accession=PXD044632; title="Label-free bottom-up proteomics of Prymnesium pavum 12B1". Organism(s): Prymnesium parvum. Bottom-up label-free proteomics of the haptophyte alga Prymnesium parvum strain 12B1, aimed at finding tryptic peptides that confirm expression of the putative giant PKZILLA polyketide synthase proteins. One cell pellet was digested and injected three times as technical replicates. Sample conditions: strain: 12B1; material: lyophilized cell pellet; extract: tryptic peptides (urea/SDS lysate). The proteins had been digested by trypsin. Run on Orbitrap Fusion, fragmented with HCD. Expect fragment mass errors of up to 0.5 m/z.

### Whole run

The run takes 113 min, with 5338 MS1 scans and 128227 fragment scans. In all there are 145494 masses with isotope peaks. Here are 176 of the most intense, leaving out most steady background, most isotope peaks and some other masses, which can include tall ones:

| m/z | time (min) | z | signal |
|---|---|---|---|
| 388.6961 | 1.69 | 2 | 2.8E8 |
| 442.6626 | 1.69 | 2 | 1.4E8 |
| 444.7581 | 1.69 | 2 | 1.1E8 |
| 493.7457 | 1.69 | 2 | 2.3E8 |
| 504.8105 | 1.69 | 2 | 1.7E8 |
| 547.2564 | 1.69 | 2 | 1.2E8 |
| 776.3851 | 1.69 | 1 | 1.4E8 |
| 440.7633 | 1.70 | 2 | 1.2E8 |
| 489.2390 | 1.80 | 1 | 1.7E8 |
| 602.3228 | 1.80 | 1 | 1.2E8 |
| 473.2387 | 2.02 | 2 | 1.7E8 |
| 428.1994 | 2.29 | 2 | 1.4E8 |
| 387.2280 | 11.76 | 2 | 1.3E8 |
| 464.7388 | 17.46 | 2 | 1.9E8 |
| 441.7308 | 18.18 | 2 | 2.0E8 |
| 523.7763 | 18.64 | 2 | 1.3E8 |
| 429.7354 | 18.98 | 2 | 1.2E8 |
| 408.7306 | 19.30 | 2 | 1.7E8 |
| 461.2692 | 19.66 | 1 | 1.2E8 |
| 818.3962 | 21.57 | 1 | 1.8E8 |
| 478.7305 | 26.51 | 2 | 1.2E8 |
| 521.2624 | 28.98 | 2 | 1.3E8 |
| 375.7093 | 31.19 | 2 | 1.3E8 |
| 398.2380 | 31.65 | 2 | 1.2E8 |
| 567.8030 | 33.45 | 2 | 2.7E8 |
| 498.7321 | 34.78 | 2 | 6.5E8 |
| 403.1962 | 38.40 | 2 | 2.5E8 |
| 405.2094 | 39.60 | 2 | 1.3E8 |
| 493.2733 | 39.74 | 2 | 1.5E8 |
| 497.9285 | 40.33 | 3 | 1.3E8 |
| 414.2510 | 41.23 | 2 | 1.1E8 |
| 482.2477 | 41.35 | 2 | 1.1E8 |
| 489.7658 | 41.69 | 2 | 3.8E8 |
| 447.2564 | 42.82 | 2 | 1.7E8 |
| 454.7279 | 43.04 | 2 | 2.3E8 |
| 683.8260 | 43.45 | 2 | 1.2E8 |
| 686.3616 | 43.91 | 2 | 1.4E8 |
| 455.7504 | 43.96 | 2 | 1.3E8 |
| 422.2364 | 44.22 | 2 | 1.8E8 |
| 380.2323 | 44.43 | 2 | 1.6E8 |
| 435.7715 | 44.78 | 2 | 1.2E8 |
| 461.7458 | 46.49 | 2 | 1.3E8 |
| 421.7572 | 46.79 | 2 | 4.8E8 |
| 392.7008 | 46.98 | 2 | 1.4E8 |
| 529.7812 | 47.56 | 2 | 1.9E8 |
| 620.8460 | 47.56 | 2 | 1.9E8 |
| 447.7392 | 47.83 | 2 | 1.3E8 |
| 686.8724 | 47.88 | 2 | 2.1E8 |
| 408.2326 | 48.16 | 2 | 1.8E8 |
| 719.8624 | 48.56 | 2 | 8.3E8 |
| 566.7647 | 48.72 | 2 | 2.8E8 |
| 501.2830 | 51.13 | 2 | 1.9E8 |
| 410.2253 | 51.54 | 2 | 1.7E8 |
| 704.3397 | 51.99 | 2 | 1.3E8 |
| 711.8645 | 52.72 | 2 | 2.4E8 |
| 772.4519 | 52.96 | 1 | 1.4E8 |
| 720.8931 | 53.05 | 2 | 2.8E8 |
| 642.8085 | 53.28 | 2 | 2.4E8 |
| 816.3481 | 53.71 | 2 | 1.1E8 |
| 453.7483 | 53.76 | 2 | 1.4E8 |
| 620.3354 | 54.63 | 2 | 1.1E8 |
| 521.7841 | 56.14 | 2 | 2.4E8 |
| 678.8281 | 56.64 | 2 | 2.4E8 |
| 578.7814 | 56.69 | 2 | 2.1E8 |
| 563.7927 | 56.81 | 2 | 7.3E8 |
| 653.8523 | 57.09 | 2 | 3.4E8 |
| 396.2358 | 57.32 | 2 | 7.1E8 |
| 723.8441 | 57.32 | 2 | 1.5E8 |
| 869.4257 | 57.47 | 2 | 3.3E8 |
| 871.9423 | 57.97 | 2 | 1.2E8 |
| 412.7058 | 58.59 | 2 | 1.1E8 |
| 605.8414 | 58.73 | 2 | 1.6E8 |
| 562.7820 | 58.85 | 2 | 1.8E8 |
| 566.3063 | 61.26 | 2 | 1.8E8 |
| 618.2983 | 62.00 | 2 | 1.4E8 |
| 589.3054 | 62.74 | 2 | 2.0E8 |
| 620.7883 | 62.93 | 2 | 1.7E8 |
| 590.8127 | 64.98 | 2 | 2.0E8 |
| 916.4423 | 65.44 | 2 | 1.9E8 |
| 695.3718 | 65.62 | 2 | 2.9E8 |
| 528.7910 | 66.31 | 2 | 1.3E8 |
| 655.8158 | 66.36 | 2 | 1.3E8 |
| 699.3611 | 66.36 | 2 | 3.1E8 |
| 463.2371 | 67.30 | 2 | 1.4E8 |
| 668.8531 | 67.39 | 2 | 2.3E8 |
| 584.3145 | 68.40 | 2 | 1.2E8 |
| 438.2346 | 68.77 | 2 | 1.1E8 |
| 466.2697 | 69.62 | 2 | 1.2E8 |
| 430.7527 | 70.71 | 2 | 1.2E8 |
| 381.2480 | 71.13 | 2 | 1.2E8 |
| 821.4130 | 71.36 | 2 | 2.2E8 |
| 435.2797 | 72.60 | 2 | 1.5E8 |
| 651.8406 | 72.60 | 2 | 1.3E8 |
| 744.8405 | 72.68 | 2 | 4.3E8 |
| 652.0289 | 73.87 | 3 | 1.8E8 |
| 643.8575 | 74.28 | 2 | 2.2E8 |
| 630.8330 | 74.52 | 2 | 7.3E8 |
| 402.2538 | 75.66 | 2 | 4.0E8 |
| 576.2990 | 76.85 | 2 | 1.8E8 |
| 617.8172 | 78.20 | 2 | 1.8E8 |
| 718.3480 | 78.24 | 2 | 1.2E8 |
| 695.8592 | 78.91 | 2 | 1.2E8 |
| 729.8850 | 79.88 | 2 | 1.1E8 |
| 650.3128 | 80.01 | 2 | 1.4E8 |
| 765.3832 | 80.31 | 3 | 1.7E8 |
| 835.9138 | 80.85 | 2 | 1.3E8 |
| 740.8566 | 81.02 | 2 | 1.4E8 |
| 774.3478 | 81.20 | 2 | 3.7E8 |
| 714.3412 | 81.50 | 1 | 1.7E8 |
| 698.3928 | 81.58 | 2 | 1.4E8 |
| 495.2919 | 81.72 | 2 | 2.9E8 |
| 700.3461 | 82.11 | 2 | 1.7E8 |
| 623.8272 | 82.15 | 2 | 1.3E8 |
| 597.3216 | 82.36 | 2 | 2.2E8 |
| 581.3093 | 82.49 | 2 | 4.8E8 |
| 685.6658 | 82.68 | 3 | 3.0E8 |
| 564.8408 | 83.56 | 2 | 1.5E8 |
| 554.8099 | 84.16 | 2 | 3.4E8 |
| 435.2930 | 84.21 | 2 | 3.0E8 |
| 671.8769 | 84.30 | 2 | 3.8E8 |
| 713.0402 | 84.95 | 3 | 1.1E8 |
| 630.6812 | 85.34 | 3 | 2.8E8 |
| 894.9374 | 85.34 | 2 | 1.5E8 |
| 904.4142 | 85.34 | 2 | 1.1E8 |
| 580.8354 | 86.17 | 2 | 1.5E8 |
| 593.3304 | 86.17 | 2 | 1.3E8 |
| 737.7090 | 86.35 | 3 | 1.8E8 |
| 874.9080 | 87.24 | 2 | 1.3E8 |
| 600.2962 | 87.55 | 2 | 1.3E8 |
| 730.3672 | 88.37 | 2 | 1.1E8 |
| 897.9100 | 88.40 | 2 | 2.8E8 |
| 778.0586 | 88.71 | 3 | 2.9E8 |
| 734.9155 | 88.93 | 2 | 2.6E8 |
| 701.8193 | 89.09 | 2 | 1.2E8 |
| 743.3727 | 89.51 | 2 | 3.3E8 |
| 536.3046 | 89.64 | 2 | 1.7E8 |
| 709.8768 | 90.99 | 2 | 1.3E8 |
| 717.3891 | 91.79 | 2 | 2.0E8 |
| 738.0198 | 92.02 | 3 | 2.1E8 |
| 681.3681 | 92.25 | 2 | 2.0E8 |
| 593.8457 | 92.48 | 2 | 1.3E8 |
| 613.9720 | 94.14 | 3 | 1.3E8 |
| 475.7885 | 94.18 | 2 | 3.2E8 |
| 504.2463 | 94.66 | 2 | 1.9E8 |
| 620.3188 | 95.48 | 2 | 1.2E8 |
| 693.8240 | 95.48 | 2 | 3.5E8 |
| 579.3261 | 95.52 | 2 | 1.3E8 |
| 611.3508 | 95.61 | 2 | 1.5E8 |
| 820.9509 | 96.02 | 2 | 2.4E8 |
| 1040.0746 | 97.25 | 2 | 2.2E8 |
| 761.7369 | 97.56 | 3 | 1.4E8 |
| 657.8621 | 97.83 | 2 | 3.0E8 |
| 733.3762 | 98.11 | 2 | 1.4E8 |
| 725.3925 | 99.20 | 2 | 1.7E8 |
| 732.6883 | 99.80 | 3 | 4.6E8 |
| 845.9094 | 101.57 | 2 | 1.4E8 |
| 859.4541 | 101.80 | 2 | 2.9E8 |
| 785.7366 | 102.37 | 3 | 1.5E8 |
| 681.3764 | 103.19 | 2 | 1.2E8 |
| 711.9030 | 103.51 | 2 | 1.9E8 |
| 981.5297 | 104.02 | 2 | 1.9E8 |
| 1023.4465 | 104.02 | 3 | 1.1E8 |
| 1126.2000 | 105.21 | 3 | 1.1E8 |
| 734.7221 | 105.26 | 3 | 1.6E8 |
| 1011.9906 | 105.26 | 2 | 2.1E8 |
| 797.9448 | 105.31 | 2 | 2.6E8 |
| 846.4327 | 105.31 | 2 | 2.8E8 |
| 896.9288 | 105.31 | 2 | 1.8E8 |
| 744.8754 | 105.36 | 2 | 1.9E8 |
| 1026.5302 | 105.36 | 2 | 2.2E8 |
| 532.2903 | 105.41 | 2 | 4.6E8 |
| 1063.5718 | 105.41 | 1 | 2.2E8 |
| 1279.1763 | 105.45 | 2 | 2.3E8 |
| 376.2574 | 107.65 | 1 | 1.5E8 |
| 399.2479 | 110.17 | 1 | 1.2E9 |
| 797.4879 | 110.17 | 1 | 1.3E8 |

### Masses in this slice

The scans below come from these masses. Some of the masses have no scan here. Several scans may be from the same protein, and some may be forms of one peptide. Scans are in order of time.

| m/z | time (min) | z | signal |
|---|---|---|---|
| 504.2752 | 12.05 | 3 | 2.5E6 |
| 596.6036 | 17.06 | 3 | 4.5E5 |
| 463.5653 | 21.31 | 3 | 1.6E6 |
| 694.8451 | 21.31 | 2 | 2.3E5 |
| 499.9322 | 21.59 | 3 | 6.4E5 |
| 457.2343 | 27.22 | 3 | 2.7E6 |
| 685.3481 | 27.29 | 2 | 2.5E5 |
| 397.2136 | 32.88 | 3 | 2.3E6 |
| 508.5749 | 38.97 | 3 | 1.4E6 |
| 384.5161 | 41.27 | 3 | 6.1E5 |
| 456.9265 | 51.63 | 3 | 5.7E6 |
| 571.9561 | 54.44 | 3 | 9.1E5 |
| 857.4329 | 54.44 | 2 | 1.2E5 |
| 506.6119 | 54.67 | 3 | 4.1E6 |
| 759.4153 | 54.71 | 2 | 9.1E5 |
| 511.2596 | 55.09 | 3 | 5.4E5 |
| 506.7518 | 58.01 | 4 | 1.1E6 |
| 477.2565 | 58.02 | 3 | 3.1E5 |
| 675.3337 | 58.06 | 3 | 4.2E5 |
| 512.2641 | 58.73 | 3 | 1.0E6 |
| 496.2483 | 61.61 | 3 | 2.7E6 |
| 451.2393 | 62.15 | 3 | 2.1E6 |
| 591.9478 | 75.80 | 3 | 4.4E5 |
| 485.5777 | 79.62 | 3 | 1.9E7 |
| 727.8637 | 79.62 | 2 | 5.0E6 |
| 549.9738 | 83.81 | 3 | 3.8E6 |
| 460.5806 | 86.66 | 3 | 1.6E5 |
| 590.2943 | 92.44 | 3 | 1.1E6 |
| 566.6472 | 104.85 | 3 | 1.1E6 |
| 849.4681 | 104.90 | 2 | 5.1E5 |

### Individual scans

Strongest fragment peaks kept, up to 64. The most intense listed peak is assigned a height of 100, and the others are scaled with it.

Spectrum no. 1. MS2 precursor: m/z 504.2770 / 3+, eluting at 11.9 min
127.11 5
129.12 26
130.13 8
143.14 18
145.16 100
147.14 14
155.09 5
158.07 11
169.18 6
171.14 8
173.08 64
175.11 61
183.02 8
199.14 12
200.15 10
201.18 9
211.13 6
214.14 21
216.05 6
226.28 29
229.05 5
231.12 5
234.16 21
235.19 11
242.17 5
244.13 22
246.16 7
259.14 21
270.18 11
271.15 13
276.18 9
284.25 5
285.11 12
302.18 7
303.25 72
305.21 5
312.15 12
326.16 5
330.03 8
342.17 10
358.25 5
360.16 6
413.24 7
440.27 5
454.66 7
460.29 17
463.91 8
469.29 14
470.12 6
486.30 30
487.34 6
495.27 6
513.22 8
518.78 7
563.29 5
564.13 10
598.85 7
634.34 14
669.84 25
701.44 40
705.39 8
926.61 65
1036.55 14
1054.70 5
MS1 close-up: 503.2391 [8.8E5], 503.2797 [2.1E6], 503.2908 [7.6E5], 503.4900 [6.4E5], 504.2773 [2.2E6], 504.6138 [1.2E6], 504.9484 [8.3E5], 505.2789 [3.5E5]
Peak assignments: 175.11 [y1 +R], 303.25 [y2 +K], 259.14 [y4²⁺ +VD], 701.44 [y6 +PS], 926.61 [y8 +PK], 463.91 [y8²⁺], 1054.70 [y9 +Q], 563.29 [y10²⁺ +A], 598.85 [y11²⁺ +A], 634.34 [y12²⁺ +A], 669.84 [y13²⁺ +A], 705.39 [y14²⁺ +A], 173.08 [b2 +TA], 244.13 [b3 +A], 518.78 [y9-H2O²⁺], 155.09 [b2-H2O], 284.25 [b7-H2O²⁺], 145.16 [a2], 358.25 [a5], 158.07 [y1-NH3 or b4²⁺]
Best hit: TAAAAAQPKPSVDKR
Assignment confidence: 0.90
Other possibilities: nothing close
Source protein: Uncharacterized protein (AB1Y20_011073, A0AB34IPF2)

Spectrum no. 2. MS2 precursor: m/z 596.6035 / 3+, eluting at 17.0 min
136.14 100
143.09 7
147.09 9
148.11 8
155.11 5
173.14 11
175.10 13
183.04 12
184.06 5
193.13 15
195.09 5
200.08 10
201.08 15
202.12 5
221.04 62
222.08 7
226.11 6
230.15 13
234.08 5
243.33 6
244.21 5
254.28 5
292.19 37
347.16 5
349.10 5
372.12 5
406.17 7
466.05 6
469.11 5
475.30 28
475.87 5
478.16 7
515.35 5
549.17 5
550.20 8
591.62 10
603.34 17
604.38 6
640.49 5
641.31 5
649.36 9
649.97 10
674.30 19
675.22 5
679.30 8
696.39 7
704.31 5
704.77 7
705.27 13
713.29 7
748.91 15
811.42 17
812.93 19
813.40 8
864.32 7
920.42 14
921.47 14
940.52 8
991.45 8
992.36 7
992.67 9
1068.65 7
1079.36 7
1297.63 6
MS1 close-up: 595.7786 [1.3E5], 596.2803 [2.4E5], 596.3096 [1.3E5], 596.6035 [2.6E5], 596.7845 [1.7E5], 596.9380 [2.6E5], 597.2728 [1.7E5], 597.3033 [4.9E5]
Peak assignments: 175.10 [y1 +R], 347.16 [y3 +TA], 475.30 [y5 +GA], 603.34 [y6 +Q], 674.30 [y7 +A], 811.42 [y8 +H], 406.17 [y8²⁺], 940.52 [y9 +E], 1068.65 [y10 +Q], 591.62 [y11²⁺ +N], 1297.63 [y12 +D], 649.36 [y12²⁺], 713.29 [y13²⁺ +Q], 748.91 [y14²⁺ +A], 812.93 [y16²⁺ +GA], 221.04 [b2 +YG], 292.19 [b3 +A], 640.49 [y12-H2O²⁺], 704.31 [y13-H2O²⁺], 193.13 [a2], 136.14 [Y immonium], 604.38 [y6 iso1], 675.22 [y7 iso1]
Best hit: YGAAQDNQEHAQGATAR
Assignment confidence: 0.99
Other possibilities: nothing close
Source protein: Phosphoinositide phospholipase C (AB1Y20_015212, A0AB34K031)

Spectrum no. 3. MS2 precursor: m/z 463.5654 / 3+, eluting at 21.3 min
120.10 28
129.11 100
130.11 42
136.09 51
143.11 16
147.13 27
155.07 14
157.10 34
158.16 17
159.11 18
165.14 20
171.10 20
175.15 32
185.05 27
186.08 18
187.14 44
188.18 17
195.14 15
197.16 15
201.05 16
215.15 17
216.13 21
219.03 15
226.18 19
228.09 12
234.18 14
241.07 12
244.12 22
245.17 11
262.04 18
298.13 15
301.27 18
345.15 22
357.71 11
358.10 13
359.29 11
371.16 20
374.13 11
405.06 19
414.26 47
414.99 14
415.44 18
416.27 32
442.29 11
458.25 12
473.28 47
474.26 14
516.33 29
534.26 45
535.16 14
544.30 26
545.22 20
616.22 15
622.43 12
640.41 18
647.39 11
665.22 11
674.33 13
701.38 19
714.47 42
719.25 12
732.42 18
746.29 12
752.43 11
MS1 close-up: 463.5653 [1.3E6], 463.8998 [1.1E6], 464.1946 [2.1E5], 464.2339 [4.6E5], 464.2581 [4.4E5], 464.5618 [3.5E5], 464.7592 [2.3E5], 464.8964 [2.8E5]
Peak assignments: 175.15 [y1 +R], 416.27 [y4 +GAL], 473.28 [y5 +G], 674.33 [b6], 157.10 [y1-H2O], 241.07 [b2-H2O], 474.26 [y5 iso1]
Best hit: EERMGAELGGALR
Assignment confidence: 0.90
Other possibilities: nothing close
Source protein: Protein NLRC3 (AB1Y20_006308, A0AB34J296)

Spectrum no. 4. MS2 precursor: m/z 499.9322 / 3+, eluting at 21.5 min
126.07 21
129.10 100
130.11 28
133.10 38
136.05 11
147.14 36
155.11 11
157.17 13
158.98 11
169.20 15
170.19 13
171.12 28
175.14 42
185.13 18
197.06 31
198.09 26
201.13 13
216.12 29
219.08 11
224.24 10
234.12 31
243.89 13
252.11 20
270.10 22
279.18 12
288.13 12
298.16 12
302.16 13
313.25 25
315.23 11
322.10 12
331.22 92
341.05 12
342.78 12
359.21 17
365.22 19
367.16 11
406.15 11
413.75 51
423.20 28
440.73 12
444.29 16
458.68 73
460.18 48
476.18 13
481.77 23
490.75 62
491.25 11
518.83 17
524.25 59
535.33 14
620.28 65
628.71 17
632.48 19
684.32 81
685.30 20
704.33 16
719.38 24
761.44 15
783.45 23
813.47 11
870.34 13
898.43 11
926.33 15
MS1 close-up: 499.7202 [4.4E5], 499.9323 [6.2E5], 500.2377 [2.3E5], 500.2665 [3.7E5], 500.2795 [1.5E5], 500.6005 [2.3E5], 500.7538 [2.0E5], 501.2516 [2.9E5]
Peak assignments: 147.14 [y1 +K], 234.12 [y2 +S], 331.22 [y3 +P], 444.29 [y4 +I], 761.44 [y7 +TSE], 898.43 [y8 +H], 628.71 [y12²⁺], 313.25 [b3 +KLA], 129.10 [y1-H2O], 216.12 [y2-H2O], 224.24 [b2-H2O]
Best hit: KLAESAHTSEIPSK
Assignment confidence: 0.99
Other possibilities: nothing close
Source protein: Uncharacterized protein (AB1Y20_011073, A0AB34IPF2)

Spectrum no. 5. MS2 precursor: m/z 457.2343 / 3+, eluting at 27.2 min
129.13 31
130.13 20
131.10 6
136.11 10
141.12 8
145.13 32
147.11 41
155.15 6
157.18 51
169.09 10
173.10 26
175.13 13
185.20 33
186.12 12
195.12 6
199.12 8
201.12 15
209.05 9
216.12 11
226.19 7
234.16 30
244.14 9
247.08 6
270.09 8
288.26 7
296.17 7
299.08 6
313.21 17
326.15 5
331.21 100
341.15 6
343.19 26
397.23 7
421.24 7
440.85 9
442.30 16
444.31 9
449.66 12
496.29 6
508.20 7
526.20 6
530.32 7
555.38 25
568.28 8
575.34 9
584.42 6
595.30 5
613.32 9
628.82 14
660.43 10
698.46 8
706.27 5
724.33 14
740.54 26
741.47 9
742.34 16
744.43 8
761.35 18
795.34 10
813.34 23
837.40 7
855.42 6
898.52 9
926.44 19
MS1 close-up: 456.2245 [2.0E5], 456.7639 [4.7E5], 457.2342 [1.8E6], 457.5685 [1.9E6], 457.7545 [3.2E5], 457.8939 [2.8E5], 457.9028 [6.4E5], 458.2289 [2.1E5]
Relative to scan 4, the neutral mass is about 128.09 Da lighter. Recurring here: scan 4's y1, y2, y3, y4, y7, y8 and y12²⁺. Moved by the same mass: scan 4's b3 to 185.20 (b2 here).
Peak assignments: 147.11 [y1 +K], 234.16 [y2 +S], 331.21 [y3 +P], 444.31 [y4 +I], 660.43 [y6 +SE], 761.35 [y7 +T], 898.52 [y8 +H], 449.66 [y8²⁺], 628.82 [y12²⁺], 185.20 [b2 +LA], 926.44 [b9], 129.13 [y1-H2O], 216.12 [y2-H2O], 313.21 [y3-H2O], 744.43 [y7-NH3], 440.85 [y8-H2O²⁺], 584.42 [y11-H2O²⁺], 157.18 [a2]
Best hit: LAESAHTSEIPSK
Assignment confidence: 0.99
Other possibilities: nothing close
Source protein: Uncharacterized protein (AB1Y20_011073, A0AB34IPF2)

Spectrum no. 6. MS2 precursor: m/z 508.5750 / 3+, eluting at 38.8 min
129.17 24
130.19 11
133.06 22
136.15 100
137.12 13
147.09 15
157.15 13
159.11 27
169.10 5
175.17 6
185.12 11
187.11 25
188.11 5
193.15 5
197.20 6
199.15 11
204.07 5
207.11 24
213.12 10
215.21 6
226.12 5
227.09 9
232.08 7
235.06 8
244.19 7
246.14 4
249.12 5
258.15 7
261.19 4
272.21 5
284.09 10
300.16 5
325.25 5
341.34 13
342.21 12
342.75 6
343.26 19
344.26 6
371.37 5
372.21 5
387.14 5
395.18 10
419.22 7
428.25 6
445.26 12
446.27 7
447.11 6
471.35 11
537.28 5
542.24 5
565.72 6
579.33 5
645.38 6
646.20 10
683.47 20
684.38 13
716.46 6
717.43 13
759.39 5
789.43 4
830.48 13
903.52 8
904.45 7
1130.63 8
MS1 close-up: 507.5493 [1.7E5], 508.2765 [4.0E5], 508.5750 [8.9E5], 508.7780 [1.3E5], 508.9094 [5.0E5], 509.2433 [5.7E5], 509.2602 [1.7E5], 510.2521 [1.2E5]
Peak assignments: 147.09 [y1 +K], 246.14 [y2 +V], 343.26 [y3 +P], 471.35 [y4 +K], 683.47 [y6 +PD], 903.52 [y8 +GY], 645.38 [y11²⁺ +C(cam)PE], 235.06 [b2 +YA], 395.18 [b3 +C(cam)], 129.17 [y1-H2O], 325.25 [y3-H2O], 207.11 [a2], 136.15 [Y immonium]
Best hit: YAC(cam)PEGYPDKPVK
Assignment confidence: 0.99
Other possibilities: nothing close
Source protein: ATP-grasp domain-containing protein (AB1Y20_020128, A0AB34JWF2)

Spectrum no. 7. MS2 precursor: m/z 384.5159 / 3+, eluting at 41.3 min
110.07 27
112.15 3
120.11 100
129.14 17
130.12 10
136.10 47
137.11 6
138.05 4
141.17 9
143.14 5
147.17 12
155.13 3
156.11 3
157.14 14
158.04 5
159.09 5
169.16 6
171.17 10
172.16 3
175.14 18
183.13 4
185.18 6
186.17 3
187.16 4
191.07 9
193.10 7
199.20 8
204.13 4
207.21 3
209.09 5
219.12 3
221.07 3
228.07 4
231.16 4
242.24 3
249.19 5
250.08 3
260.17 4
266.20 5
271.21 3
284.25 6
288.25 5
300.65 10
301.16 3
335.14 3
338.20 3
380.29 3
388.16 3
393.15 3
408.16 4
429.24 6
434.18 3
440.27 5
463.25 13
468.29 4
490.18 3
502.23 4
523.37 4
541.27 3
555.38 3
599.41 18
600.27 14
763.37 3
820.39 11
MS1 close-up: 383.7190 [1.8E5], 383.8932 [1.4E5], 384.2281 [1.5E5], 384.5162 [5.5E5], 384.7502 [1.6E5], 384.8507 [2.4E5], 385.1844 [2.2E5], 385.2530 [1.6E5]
Peak assignments: 175.14 [y1 +R], 335.14 [y2 +C(cam)], 463.25 [y3 +Q], 300.65 [y4²⁺ +H], 763.37 [y5 +Y], 820.39 [y6 +G], 219.12 [b2 +FA], 157.14 [y1-H2O], 191.07 [a2], 110.07 [H immonium], 120.11 [F immonium], 136.10 [Y immonium]
Best hit: FALGYHQC(cam)R
Assignment confidence: 0.99
Other possibilities: nothing close
Source protein: Glucosidase II subunit alpha (AB1Y20_010954, A0AB34ISS0)

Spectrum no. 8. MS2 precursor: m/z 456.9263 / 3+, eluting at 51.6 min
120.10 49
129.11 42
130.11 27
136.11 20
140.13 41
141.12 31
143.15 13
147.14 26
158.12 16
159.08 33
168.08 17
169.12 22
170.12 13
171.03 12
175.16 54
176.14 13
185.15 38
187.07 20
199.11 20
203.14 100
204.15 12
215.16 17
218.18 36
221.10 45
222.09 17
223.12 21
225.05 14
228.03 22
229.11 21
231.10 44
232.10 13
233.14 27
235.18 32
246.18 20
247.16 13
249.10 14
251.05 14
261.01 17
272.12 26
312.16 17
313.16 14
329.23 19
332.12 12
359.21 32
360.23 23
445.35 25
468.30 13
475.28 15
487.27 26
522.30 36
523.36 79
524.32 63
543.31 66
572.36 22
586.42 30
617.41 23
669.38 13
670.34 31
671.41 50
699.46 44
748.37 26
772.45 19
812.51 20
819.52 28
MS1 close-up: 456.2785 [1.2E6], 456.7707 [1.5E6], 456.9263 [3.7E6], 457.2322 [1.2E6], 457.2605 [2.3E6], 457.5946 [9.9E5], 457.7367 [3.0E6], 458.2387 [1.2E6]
Peak assignments: no ion series assigned
Best hit: unknown

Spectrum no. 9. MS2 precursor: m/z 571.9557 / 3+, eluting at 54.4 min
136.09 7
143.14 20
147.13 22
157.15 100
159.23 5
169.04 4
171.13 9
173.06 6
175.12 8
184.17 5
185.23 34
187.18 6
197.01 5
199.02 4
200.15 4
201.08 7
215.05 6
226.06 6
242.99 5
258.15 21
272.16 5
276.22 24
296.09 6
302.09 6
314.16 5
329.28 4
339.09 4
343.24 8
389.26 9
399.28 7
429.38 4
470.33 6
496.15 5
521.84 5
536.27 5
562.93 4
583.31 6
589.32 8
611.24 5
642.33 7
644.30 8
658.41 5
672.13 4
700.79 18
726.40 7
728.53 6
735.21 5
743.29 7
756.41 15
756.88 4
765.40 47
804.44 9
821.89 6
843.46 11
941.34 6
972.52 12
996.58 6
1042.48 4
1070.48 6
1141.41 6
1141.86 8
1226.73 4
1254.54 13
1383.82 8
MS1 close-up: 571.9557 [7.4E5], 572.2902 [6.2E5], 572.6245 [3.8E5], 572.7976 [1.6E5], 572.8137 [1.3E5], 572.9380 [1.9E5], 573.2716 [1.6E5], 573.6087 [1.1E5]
Peak assignments: 147.13 [y1 +K], 276.22 [y2 +E], 389.26 [y3 +I], 589.32 [y5 +EA], 804.44 [y7 +SQ], 644.30 [y11²⁺], 700.79 [y12²⁺ +I], 765.40 [y13²⁺ +E], 821.89 [y14²⁺ +L], 185.23 [b2 +AL], 314.16 [b3 +E], 583.31 [b5 +IR], 1254.54 [b11], 258.15 [y2-H2O], 756.41 [y13-H2O²⁺], 296.09 [b3-H2O], 157.15 [a2], 399.28 [a4]
Best hit: ALEIRPDDSQEAIEK
Assignment confidence: 0.99
Other possibilities: nothing close
Source protein: Tudor domain-containing protein (AB1Y20_000828, A0AB34KB73)

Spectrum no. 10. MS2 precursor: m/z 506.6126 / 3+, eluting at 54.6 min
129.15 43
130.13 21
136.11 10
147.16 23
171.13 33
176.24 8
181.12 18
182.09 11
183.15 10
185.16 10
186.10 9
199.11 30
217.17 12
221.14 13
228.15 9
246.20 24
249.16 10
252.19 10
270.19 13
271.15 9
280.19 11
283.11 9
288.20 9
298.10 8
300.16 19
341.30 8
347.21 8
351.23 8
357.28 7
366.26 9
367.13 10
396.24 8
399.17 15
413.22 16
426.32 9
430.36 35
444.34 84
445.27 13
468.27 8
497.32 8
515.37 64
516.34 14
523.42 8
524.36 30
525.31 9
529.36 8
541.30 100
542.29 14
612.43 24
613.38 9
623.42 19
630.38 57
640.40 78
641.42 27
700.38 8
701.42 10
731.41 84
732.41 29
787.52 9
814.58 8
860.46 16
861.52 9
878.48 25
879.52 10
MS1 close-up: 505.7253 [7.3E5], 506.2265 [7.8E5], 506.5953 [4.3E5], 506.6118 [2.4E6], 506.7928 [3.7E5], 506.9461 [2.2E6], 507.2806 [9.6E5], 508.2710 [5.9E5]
Peak assignments: 147.16 [y1 +K], 246.20 [y2 +V], 347.21 [y3 +T], 444.34 [y4 +P], 515.37 [y5 +A], 630.38 [y6 +D], 731.41 [y7 +T], 366.26 [y7²⁺], 878.48 [y8 +F], 413.22 [b4], 541.30 [b5 +Q], 640.40 [b6 +V], 787.52 [b7 +F], 129.15 [y1-H2O], 228.15 [y2-H2O], 426.32 [y4-H2O], 497.32 [y5-H2O], 357.28 [y7-H2O²⁺], 396.24 [b4-NH3], 612.43 [a6 or y6-H2O], 445.27 [y4 iso1], 516.34 [y5 iso1], 542.29 [b5 iso1], 641.42 [b6 iso1], 732.41 [y7 iso1], 879.52 [y8 iso1]
Best hit: KLNGQVFTDAPTVK
Assignment confidence: 0.99
Other possibilities: nothing close
Source protein: Photosystem II CP47 reaction center protein (psbB, Q2WEE6)

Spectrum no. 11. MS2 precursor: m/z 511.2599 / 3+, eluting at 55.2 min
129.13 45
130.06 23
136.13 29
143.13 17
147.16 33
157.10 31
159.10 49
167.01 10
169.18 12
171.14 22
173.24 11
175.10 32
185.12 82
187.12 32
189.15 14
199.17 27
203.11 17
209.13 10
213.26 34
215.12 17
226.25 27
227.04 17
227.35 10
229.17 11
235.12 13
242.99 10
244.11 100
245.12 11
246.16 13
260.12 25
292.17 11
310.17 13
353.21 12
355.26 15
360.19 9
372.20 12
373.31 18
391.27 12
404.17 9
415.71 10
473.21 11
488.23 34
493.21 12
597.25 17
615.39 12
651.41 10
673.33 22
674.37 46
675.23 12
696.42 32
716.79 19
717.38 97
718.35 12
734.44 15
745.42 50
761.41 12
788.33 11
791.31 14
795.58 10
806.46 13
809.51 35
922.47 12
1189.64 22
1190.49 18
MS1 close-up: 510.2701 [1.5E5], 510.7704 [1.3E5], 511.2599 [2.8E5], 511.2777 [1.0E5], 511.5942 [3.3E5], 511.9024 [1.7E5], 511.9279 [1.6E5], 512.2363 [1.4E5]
Peak assignments: 147.16 [y1 +K], 244.11 [y2 +P], 488.23 [y4 +DE], 673.33 [y12²⁺], 716.79 [y13²⁺ +S], 187.12 [b2 +VS], 745.42 [b7], 129.13 [y1-H2O], 355.26 [y3-H2O], 169.18 [b2-H2O], 159.10 [a2], 373.31 [y3 or b7²⁺], 473.21 [y9²⁺ or b4-NH3], 674.37 [b6 or y6]
Best hit: VSFRPSAIGEDEPK
Assignment confidence: 0.99
Other possibilities: nothing close
Source protein: STAS domain-containing protein (AB1Y20_006536, A0AB34IYD1)

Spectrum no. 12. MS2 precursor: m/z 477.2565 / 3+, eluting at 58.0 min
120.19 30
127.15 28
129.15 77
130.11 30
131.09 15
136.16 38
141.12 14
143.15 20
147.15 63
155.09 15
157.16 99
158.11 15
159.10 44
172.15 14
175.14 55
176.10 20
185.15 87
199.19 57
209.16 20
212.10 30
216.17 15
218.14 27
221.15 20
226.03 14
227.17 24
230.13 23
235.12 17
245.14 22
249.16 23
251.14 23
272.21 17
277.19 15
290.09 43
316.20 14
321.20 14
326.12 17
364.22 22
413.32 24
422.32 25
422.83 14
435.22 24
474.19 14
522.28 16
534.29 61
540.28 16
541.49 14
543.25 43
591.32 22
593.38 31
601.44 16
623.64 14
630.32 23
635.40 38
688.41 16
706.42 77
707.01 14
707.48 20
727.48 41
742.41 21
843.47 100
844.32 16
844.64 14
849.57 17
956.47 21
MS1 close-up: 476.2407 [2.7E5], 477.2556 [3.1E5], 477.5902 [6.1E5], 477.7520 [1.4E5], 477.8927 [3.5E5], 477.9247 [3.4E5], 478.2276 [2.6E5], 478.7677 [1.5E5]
Peak assignments: no ion series assigned
Best hit: none found

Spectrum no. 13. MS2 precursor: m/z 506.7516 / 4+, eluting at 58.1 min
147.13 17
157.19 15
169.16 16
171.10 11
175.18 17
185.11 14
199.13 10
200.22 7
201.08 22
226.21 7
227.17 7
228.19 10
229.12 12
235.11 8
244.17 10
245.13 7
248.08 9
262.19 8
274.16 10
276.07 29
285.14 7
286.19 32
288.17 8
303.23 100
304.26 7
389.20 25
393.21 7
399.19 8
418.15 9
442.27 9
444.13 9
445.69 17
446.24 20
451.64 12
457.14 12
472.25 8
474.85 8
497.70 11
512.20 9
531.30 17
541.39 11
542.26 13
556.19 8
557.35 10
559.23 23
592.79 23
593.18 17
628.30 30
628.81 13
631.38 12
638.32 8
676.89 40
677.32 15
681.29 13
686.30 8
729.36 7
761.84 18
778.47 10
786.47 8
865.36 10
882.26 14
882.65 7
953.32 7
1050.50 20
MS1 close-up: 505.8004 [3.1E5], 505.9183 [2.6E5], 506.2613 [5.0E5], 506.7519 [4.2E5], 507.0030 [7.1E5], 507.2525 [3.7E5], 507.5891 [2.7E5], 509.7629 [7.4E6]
Peak assignments: 175.18 [y1 +R], 303.23 [y2 +Q], 418.15 [y3 +D], 442.27 [y7²⁺], 592.79 [y10²⁺ +TSI], 628.30 [y11²⁺ +A], 676.89 [y12²⁺ +P], 761.84 [y14²⁺ +GL], 274.16 [b2 +LC(cam)], 389.20 [b3 +D], 559.23 [b5 +IG], 157.19 [y1-H2O], 285.14 [y2-H2O], 286.19 [y2-NH3], 557.35 [y4-NH3], 729.36 [y6-NH3], 865.36 [y7-H2O]
Best hit: LC(cam)DIGLPATSIHGDRDQR
Assignment confidence: 0.99
Other possibilities: nothing close
Source protein: RNA helicase (AB1Y20_015818, A0AB34JYU7)

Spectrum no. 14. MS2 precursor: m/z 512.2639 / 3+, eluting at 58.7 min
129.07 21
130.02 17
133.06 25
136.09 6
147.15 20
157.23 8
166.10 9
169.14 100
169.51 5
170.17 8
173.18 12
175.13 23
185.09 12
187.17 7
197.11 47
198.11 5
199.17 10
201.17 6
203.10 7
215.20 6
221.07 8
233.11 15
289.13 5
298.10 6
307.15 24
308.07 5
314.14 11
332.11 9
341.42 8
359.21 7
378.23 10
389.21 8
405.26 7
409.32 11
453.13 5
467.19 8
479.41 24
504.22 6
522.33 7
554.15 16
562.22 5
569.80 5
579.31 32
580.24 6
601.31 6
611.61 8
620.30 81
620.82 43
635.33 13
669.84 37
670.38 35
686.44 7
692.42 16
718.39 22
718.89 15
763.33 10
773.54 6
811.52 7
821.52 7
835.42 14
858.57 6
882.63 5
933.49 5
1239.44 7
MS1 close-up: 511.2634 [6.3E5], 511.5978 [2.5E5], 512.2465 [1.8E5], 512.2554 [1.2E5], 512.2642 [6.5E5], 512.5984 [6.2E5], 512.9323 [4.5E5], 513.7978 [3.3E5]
Peak assignments: 147.15 [y1 +K], 307.15 [y2 +C(cam)], 467.19 [y3 +C(cam)], 554.15 [y4 +S], 835.42 [y7 +PLA], 569.80 [y9²⁺ +FR], 620.30 [y10²⁺ +T], 669.84 [y11²⁺ +V], 718.39 [y12²⁺ +P], 479.41 [y12³⁺], 197.11 [b2 +VP], 199.17 [b4²⁺ +VT], 129.07 [y1-H2O], 289.13 [y2-H2O], 409.32 [y7-H2O²⁺], 169.14 [a2]
Best hit: VPVTFRPLASC(cam)C(cam)K
Assignment confidence: 0.99
Other possibilities: nothing close
Source protein: ATP-grasp domain-containing protein (AB1Y20_020128, A0AB34JWF2)

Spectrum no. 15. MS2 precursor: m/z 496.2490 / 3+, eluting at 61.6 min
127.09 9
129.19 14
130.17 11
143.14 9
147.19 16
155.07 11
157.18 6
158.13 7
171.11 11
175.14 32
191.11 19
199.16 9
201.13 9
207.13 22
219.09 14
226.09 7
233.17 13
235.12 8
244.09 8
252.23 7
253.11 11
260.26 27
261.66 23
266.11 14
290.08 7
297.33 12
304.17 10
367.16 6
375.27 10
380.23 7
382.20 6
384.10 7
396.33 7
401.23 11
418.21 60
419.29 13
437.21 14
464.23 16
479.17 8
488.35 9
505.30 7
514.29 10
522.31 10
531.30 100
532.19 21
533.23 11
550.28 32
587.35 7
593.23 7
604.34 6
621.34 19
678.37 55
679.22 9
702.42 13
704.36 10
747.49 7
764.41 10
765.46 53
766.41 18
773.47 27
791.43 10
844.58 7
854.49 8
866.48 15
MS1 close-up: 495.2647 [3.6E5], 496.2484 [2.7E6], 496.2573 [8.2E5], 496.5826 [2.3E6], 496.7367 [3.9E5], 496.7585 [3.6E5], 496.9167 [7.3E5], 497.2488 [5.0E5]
Peak assignments: 175.14 [y1 +R], 304.17 [y2 +E], 418.21 [y3 +N], 531.30 [y4 +L], 678.37 [y5 +F], 765.46 [y6 +S], 866.48 [y7 +T], 129.19 [b2 +AG], 266.11 [b3 +H], 380.23 [b4 +N], 437.21 [b5 +G], 219.09 [b5²⁺], 550.28 [b6 +L], 621.34 [b7 +A], 157.18 [y1-H2O], 158.13 [y1-NH3], 401.23 [y3-NH3], 514.29 [y4-NH3], 747.49 [y6-H2O], 604.34 [b7-NH3], 704.36 [b8-H2O], 791.43 [b9-H2O], 396.33 [b9-H2O²⁺], 522.31 [a6], 419.29 [y3 iso1], 532.19 [y4 iso1], 679.22 [y5 iso1], 766.41 [y6 iso1]
Best hit: AGHNGLATSFLNER
Assignment confidence: 0.99
Other possibilities: nothing close
Source protein: RNA helicase (AB1Y20_015818, A0AB34JYU7)

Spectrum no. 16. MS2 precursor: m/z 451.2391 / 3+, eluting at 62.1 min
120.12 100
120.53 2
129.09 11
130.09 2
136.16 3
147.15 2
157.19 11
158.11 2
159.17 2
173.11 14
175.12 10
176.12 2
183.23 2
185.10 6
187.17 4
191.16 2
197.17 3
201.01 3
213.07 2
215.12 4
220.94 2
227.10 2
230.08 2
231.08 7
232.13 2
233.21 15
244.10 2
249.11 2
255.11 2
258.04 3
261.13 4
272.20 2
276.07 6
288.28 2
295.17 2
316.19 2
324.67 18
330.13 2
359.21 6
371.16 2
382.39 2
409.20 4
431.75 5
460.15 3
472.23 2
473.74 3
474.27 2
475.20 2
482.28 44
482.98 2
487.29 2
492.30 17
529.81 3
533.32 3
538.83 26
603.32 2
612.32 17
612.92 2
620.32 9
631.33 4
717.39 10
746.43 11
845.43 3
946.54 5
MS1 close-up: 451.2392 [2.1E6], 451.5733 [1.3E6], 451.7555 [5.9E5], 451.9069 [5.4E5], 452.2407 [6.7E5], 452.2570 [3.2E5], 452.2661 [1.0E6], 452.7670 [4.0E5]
Peak assignments: 175.12 [y1 +R], 492.30 [y4 +PYG], 324.67 [y5²⁺ +R], 431.75 [y7²⁺ +VD], 482.28 [y8²⁺ +T], 538.83 [y9²⁺ +L], 612.32 [y10²⁺ +F], 129.09 [b2 +GA], 276.07 [b3 +F], 157.19 [y1-H2O], 215.12 [y2-NH3], 474.27 [y4-H2O], 631.33 [y5-NH3], 746.43 [y6-NH3], 258.04 [b3-H2O], 120.12 [F immonium], 136.16 [Y immonium]
Best hit: GAFLTVDRPYGR
Assignment confidence: 0.99
Other possibilities: nothing close
Source protein: Fatty acid desaturase domain-containing protein (AB1Y20_015821, A0AB34K415)

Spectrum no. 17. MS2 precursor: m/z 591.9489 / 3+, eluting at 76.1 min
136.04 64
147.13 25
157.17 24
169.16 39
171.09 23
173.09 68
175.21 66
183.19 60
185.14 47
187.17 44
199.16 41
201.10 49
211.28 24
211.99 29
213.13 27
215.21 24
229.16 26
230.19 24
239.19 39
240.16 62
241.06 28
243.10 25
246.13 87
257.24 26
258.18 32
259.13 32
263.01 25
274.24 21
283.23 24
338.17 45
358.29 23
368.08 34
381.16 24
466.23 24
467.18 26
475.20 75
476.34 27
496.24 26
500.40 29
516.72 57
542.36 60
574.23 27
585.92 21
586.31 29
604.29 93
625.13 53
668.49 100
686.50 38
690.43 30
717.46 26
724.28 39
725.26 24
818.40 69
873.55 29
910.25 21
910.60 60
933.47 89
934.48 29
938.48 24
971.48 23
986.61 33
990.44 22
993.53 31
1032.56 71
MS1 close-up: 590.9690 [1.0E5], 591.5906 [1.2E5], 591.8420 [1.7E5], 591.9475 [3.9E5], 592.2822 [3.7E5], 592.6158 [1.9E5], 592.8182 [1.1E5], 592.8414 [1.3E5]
Peak assignments: 175.21 [y1 +R], 338.17 [y2 +Y], 475.20 [y3 +H], 604.29 [y4 +E], 717.46 [y5 +L], 818.40 [y6 +T], 933.47 [y7 +D], 467.18 [y7²⁺], 1032.56 [y8 +V], 516.72 [y8²⁺], 257.24 [b2 +QQ], 157.17 [y1-H2O], 496.24 [b4-H2O], 938.48 [b8-H2O], 229.16 [a2], 136.04 [Y immonium], 476.34 [y3 iso1], 934.48 [y7 iso1]
Best hit: QQQEEVVDTLEHYR
Assignment confidence: 0.99
Other possibilities: nothing close
Source protein: Fungal lipase-type domain-containing protein (AB1Y20_006030, A0AB34J1C6)

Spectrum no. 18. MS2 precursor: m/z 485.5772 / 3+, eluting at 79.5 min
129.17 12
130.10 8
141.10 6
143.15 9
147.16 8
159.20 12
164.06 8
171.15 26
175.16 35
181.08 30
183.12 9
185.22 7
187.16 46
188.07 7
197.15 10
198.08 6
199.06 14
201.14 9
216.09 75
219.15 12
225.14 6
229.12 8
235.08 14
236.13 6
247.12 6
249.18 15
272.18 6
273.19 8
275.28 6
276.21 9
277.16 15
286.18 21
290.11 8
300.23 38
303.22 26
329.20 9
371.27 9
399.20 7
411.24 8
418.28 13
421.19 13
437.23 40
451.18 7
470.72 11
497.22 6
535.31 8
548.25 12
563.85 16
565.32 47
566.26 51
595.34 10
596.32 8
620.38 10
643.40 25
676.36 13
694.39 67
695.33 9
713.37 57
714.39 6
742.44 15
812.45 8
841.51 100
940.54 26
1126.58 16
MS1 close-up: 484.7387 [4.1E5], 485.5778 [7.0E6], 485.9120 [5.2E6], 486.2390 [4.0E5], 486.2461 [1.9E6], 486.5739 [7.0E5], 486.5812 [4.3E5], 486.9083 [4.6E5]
Peak assignments: 175.16 [y1 +R], 290.11 [y2 +D], 437.23 [y3 +F], 219.15 [y3²⁺], 566.26 [y4 +E], 713.37 [y5 +F], 812.45 [y6 +V], 620.38 [y10²⁺], 216.09 [b2 +KS], 229.12 [b4²⁺ +QL], 643.40 [b6 +GE], 742.44 [b7 +V], 272.18 [y2-H2O], 273.19 [y2-NH3], 548.25 [y4-H2O], 199.06 [b2-NH3], 497.22 [b5-NH3], 714.39 [y5 iso1]
Best hit: KSQLGEVFEFDR
Assignment confidence: 0.98
Other possibilities: nothing close
Source protein: Photosystem II CP47 reaction center protein (psbB, Q2WEE6)

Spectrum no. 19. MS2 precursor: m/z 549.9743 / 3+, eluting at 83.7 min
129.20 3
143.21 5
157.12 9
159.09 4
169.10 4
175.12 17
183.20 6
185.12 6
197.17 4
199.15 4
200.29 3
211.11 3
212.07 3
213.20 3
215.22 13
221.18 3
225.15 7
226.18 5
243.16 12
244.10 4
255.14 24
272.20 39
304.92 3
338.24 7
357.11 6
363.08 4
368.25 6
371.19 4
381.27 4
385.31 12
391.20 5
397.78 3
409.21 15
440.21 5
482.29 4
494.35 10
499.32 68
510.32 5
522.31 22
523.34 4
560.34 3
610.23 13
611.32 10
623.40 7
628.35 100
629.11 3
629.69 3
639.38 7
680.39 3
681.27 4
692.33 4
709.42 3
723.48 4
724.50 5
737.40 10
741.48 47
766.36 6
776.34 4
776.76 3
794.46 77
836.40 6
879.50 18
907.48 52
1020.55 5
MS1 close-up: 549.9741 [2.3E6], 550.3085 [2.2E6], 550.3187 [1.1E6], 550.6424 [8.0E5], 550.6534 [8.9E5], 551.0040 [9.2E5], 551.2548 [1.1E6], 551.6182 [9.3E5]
Peak assignments: 175.12 [y1 +R], 385.31 [y3 +LP], 499.32 [y4 +N], 628.35 [y5 +E], 741.48 [y6 +L], 371.19 [y6²⁺], 185.12 [b2 +AL], 409.21 [b4 +SH], 522.31 [b5 +I], 623.40 [b6 +T], 794.46 [b9 +GGG], 397.78 [b9²⁺], 907.48 [b10 +L], 1020.55 [b11 +L], 255.14 [y2-NH3], 368.25 [y3-NH3], 482.29 [y4-NH3], 391.20 [b4-H2O], 381.27 [a4], 494.35 [a5], 879.50 [a10], 157.12 [a2 or y1-H2O], 272.20 [y2 or b3], 737.40 [b8 or b15²⁺], 523.34 [b5 iso1]
Best hit: ALSHITGGGLLENLPR
Assignment confidence: 0.99
Other possibilities: nothing close
Source protein: ATP-grasp domain-containing protein (AB1Y20_020128, A0AB34JWF2)

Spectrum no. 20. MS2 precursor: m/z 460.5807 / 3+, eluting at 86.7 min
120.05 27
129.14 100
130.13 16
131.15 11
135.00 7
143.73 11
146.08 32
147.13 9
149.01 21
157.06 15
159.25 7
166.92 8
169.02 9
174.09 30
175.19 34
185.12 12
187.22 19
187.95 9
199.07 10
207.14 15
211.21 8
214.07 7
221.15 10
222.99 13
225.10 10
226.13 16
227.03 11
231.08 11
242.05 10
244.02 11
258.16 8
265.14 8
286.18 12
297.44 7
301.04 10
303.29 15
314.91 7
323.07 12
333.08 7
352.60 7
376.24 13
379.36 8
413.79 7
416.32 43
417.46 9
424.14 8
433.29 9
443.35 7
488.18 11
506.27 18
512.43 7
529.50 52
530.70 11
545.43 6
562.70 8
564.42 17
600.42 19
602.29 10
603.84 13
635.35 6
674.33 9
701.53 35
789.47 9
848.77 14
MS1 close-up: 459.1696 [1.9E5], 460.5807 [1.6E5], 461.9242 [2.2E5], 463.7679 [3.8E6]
Peak assignments: 175.19 [y1 +R], 303.29 [y2 +K], 416.32 [y3 +L], 529.50 [y4 +L], 600.42 [y5 +A], 301.04 [y5²⁺], 701.53 [y6 +T], 174.09 [b1 +(ac)-M], 512.43 [y4-NH3], 146.08 [a1], 376.24 [a3], 120.05 [F immonium], 417.46 [y3 iso1], 530.70 [y4 iso1]
Best hit: (ac)-MDDKFTALLKR
Assignment confidence: 0.99
Other possibilities: nothing close
Source protein: Adenylyl cyclase-associated protein (AB1Y20_016972, A0AB34ICX8)

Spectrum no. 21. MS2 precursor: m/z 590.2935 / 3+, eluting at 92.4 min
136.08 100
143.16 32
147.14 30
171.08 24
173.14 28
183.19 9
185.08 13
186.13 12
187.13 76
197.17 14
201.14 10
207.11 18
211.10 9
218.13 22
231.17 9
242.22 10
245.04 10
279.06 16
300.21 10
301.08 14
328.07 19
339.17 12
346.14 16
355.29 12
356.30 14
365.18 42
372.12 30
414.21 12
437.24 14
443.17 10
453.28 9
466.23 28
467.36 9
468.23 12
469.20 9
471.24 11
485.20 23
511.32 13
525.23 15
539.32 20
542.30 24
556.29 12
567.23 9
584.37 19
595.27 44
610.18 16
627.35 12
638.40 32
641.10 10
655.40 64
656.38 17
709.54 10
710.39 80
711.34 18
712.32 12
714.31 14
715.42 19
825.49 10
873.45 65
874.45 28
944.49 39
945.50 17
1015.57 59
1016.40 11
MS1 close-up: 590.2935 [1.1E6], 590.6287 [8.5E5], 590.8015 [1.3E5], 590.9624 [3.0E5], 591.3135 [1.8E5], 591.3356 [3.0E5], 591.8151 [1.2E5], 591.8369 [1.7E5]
Peak assignments: 147.14 [y1 +K], 218.13 [y2 +A], 365.18 [y3 +F], 183.19 [y3²⁺], 466.23 [y4 +T], 595.27 [y5 +E], 710.39 [y6 +D], 873.45 [y7 +Y], 437.24 [y7²⁺], 944.49 [y8 +A], 1015.57 [y9 +A], 171.08 [b2 +IG], 300.21 [b3 +E], 414.21 [b4 +N], 485.20 [b5 +A], 584.37 [b6 +V], 655.40 [b7 +A], 825.49 [b9 +VA], 201.14 [y2-NH3], 468.23 [b5-NH3], 143.16 [a2], 556.29 [a6], 627.35 [a7], 136.08 [Y immonium], 467.36 [y4 iso1], 656.38 [b7 iso1], 711.34 [y6 iso1], 874.45 [y7 iso1], 945.50 [y8 iso1], 1016.40 [y9 iso1]
Best hit: IGENAVAVAAYDETFAK
Assignment confidence: 0.99
Other possibilities: nothing close
Source protein: PCI domain-containing protein (AB1Y20_000231, A0AB34K7W8)

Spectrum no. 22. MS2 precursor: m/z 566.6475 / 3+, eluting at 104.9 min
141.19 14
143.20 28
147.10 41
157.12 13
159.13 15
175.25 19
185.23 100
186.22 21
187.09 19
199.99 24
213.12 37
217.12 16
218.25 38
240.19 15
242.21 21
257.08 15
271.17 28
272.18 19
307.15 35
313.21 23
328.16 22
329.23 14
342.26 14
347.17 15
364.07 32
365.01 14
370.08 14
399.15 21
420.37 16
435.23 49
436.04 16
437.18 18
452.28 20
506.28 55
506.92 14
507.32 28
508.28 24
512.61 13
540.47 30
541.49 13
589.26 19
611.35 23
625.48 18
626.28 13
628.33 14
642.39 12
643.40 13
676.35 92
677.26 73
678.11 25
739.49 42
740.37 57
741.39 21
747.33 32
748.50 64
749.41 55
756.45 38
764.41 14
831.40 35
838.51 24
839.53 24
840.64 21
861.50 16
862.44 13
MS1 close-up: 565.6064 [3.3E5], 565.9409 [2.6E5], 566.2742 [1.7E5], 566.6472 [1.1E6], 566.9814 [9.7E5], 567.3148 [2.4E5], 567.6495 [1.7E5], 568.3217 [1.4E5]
Peak assignments: 147.10 [y1 +K], 307.15 [y2 +C(cam)], 364.07 [y3 +G], 435.23 [y4 +A], 218.25 [y4²⁺], 506.28 [y5 +A], 676.35 [y7 +GI], 747.33 [y8 +A], 213.12 [b2 +LV], 611.35 [b7], 739.49 [b8 +Q], 838.51 [b9 +V], 347.17 [y3-NH3], 452.28 [b5-NH3], 185.23 [a2], 242.21 [a3], 313.21 [a4], 540.47 [b12²⁺ or b6], 436.04 [y4 iso1]
Best hit: LVGAQAAQVLAGIAAGC(cam)K
Assignment confidence: 0.99
Other possibilities: nothing close
Source protein: ATP-grasp domain-containing protein (AB1Y20_020128, A0AB34JWF2)

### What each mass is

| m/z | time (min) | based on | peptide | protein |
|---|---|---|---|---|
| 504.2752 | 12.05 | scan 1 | TAAAAAQPKPSVDKR | Uncharacterized protein (A0AB34IPF2) |
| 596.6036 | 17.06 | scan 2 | YGAAQDNQEHAQGATAR | Phosphoinositide phospholipase C (A0AB34K031) |
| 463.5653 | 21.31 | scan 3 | EERMGAELGGALR | Protein NLRC3 (A0AB34J296) |
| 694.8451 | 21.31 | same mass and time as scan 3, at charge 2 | EERMGAELGGALR | Protein NLRC3 (A0AB34J296) |
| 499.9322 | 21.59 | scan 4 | KLAESAHTSEIPSK | Uncharacterized protein (A0AB34IPF2) |
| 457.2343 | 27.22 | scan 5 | LAESAHTSEIPSK | Uncharacterized protein (A0AB34IPF2) |
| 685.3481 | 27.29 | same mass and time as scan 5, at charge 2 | LAESAHTSEIPSK | Uncharacterized protein (A0AB34IPF2) |
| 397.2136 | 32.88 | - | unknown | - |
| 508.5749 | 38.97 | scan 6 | YAC(cam)PEGYPDKPVK | ATP-grasp domain-containing protein (A0AB34JWF2) |
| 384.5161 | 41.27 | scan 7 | FALGYHQC(cam)R | Glucosidase II subunit alpha (A0AB34ISS0) |
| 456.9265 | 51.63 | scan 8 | unknown | - |
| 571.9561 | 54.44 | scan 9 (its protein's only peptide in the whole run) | ALEIRPDDSQEAIEK | Tudor domain-containing protein (A0AB34KB73) (rests on one peptide) |
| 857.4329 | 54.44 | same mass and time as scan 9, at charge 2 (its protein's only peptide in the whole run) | ALEIRPDDSQEAIEK | Tudor domain-containing protein (A0AB34KB73) (rests on one peptide) |
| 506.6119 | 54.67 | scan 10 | KLNGQVFTDAPTVK | psbB |
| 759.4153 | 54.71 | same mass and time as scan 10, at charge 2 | KLNGQVFTDAPTVK | psbB |
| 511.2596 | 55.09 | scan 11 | VSFRPSAIGEDEPK | STAS domain-containing protein (A0AB34IYD1) |
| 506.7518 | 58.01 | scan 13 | LC(cam)DIGLPATSIHGDRDQR | RNA helicase (A0AB34JYU7) |
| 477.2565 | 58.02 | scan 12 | unknown | - |
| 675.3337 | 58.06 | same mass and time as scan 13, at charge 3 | LC(cam)DIGLPATSIHGDRDQR | RNA helicase (A0AB34JYU7) |
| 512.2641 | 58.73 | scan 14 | VPVTFRPLASC(cam)C(cam)K | ATP-grasp domain-containing protein (A0AB34JWF2) |
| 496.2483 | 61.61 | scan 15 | AGHNGLATSFLNER | RNA helicase (A0AB34JYU7) |
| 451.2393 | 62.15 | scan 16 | GAFLTVDRPYGR | Fatty acid desaturase domain-containing protein (A0AB34K415) |
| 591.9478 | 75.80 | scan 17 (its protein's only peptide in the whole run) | QQQEEVVDTLEHYR | Fungal lipase-type domain-containing protein (A0AB34J1C6) (rests on one peptide) |
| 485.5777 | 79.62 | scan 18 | KSQLGEVFEFDR | psbB |
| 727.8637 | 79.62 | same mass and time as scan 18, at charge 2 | KSQLGEVFEFDR | psbB |
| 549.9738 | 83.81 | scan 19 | ALSHITGGGLLENLPR | ATP-grasp domain-containing protein (A0AB34JWF2) |
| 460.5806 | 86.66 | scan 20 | (ac)-MDDKFTALLKR | Adenylyl cyclase-associated protein (A0AB34ICX8) |
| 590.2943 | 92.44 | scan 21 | IGENAVAVAAYDETFAK | PCI domain-containing protein (A0AB34K7W8) |
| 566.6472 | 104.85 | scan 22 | LVGAQAAQVLAGIAAGC(cam)K | ATP-grasp domain-containing protein (A0AB34JWF2) |
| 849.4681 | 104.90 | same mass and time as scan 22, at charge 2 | LVGAQAAQVLAGIAAGC(cam)K | ATP-grasp domain-containing protein (A0AB34JWF2) |

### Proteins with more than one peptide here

- Scans 1, 4 and 5: 3 peptides of Uncharacterized protein (AB1Y20_011073, A0AB34IPF2). These scans cover residues 473-486 and 987-1001 of its 2023 residues.
- Scans 6, 14, 19 and 22: 4 peptides of ATP-grasp domain-containing protein (AB1Y20_020128, A0AB34JWF2). These scans cover residues 337-362, 769-786 and 902-917 of its 1018 residues.
- Scans 10 and 18: 2 peptides of Photosystem II CP47 reaction center protein (psbB, Q2WEE6). These scans cover residues 383-396 and 401-412 of its 453 residues.
- Scans 13 and 15: 2 peptides of RNA helicase (AB1Y20_015818, A0AB34JYU7). These scans cover residues 539-556 and 613-626 of its 717 residues.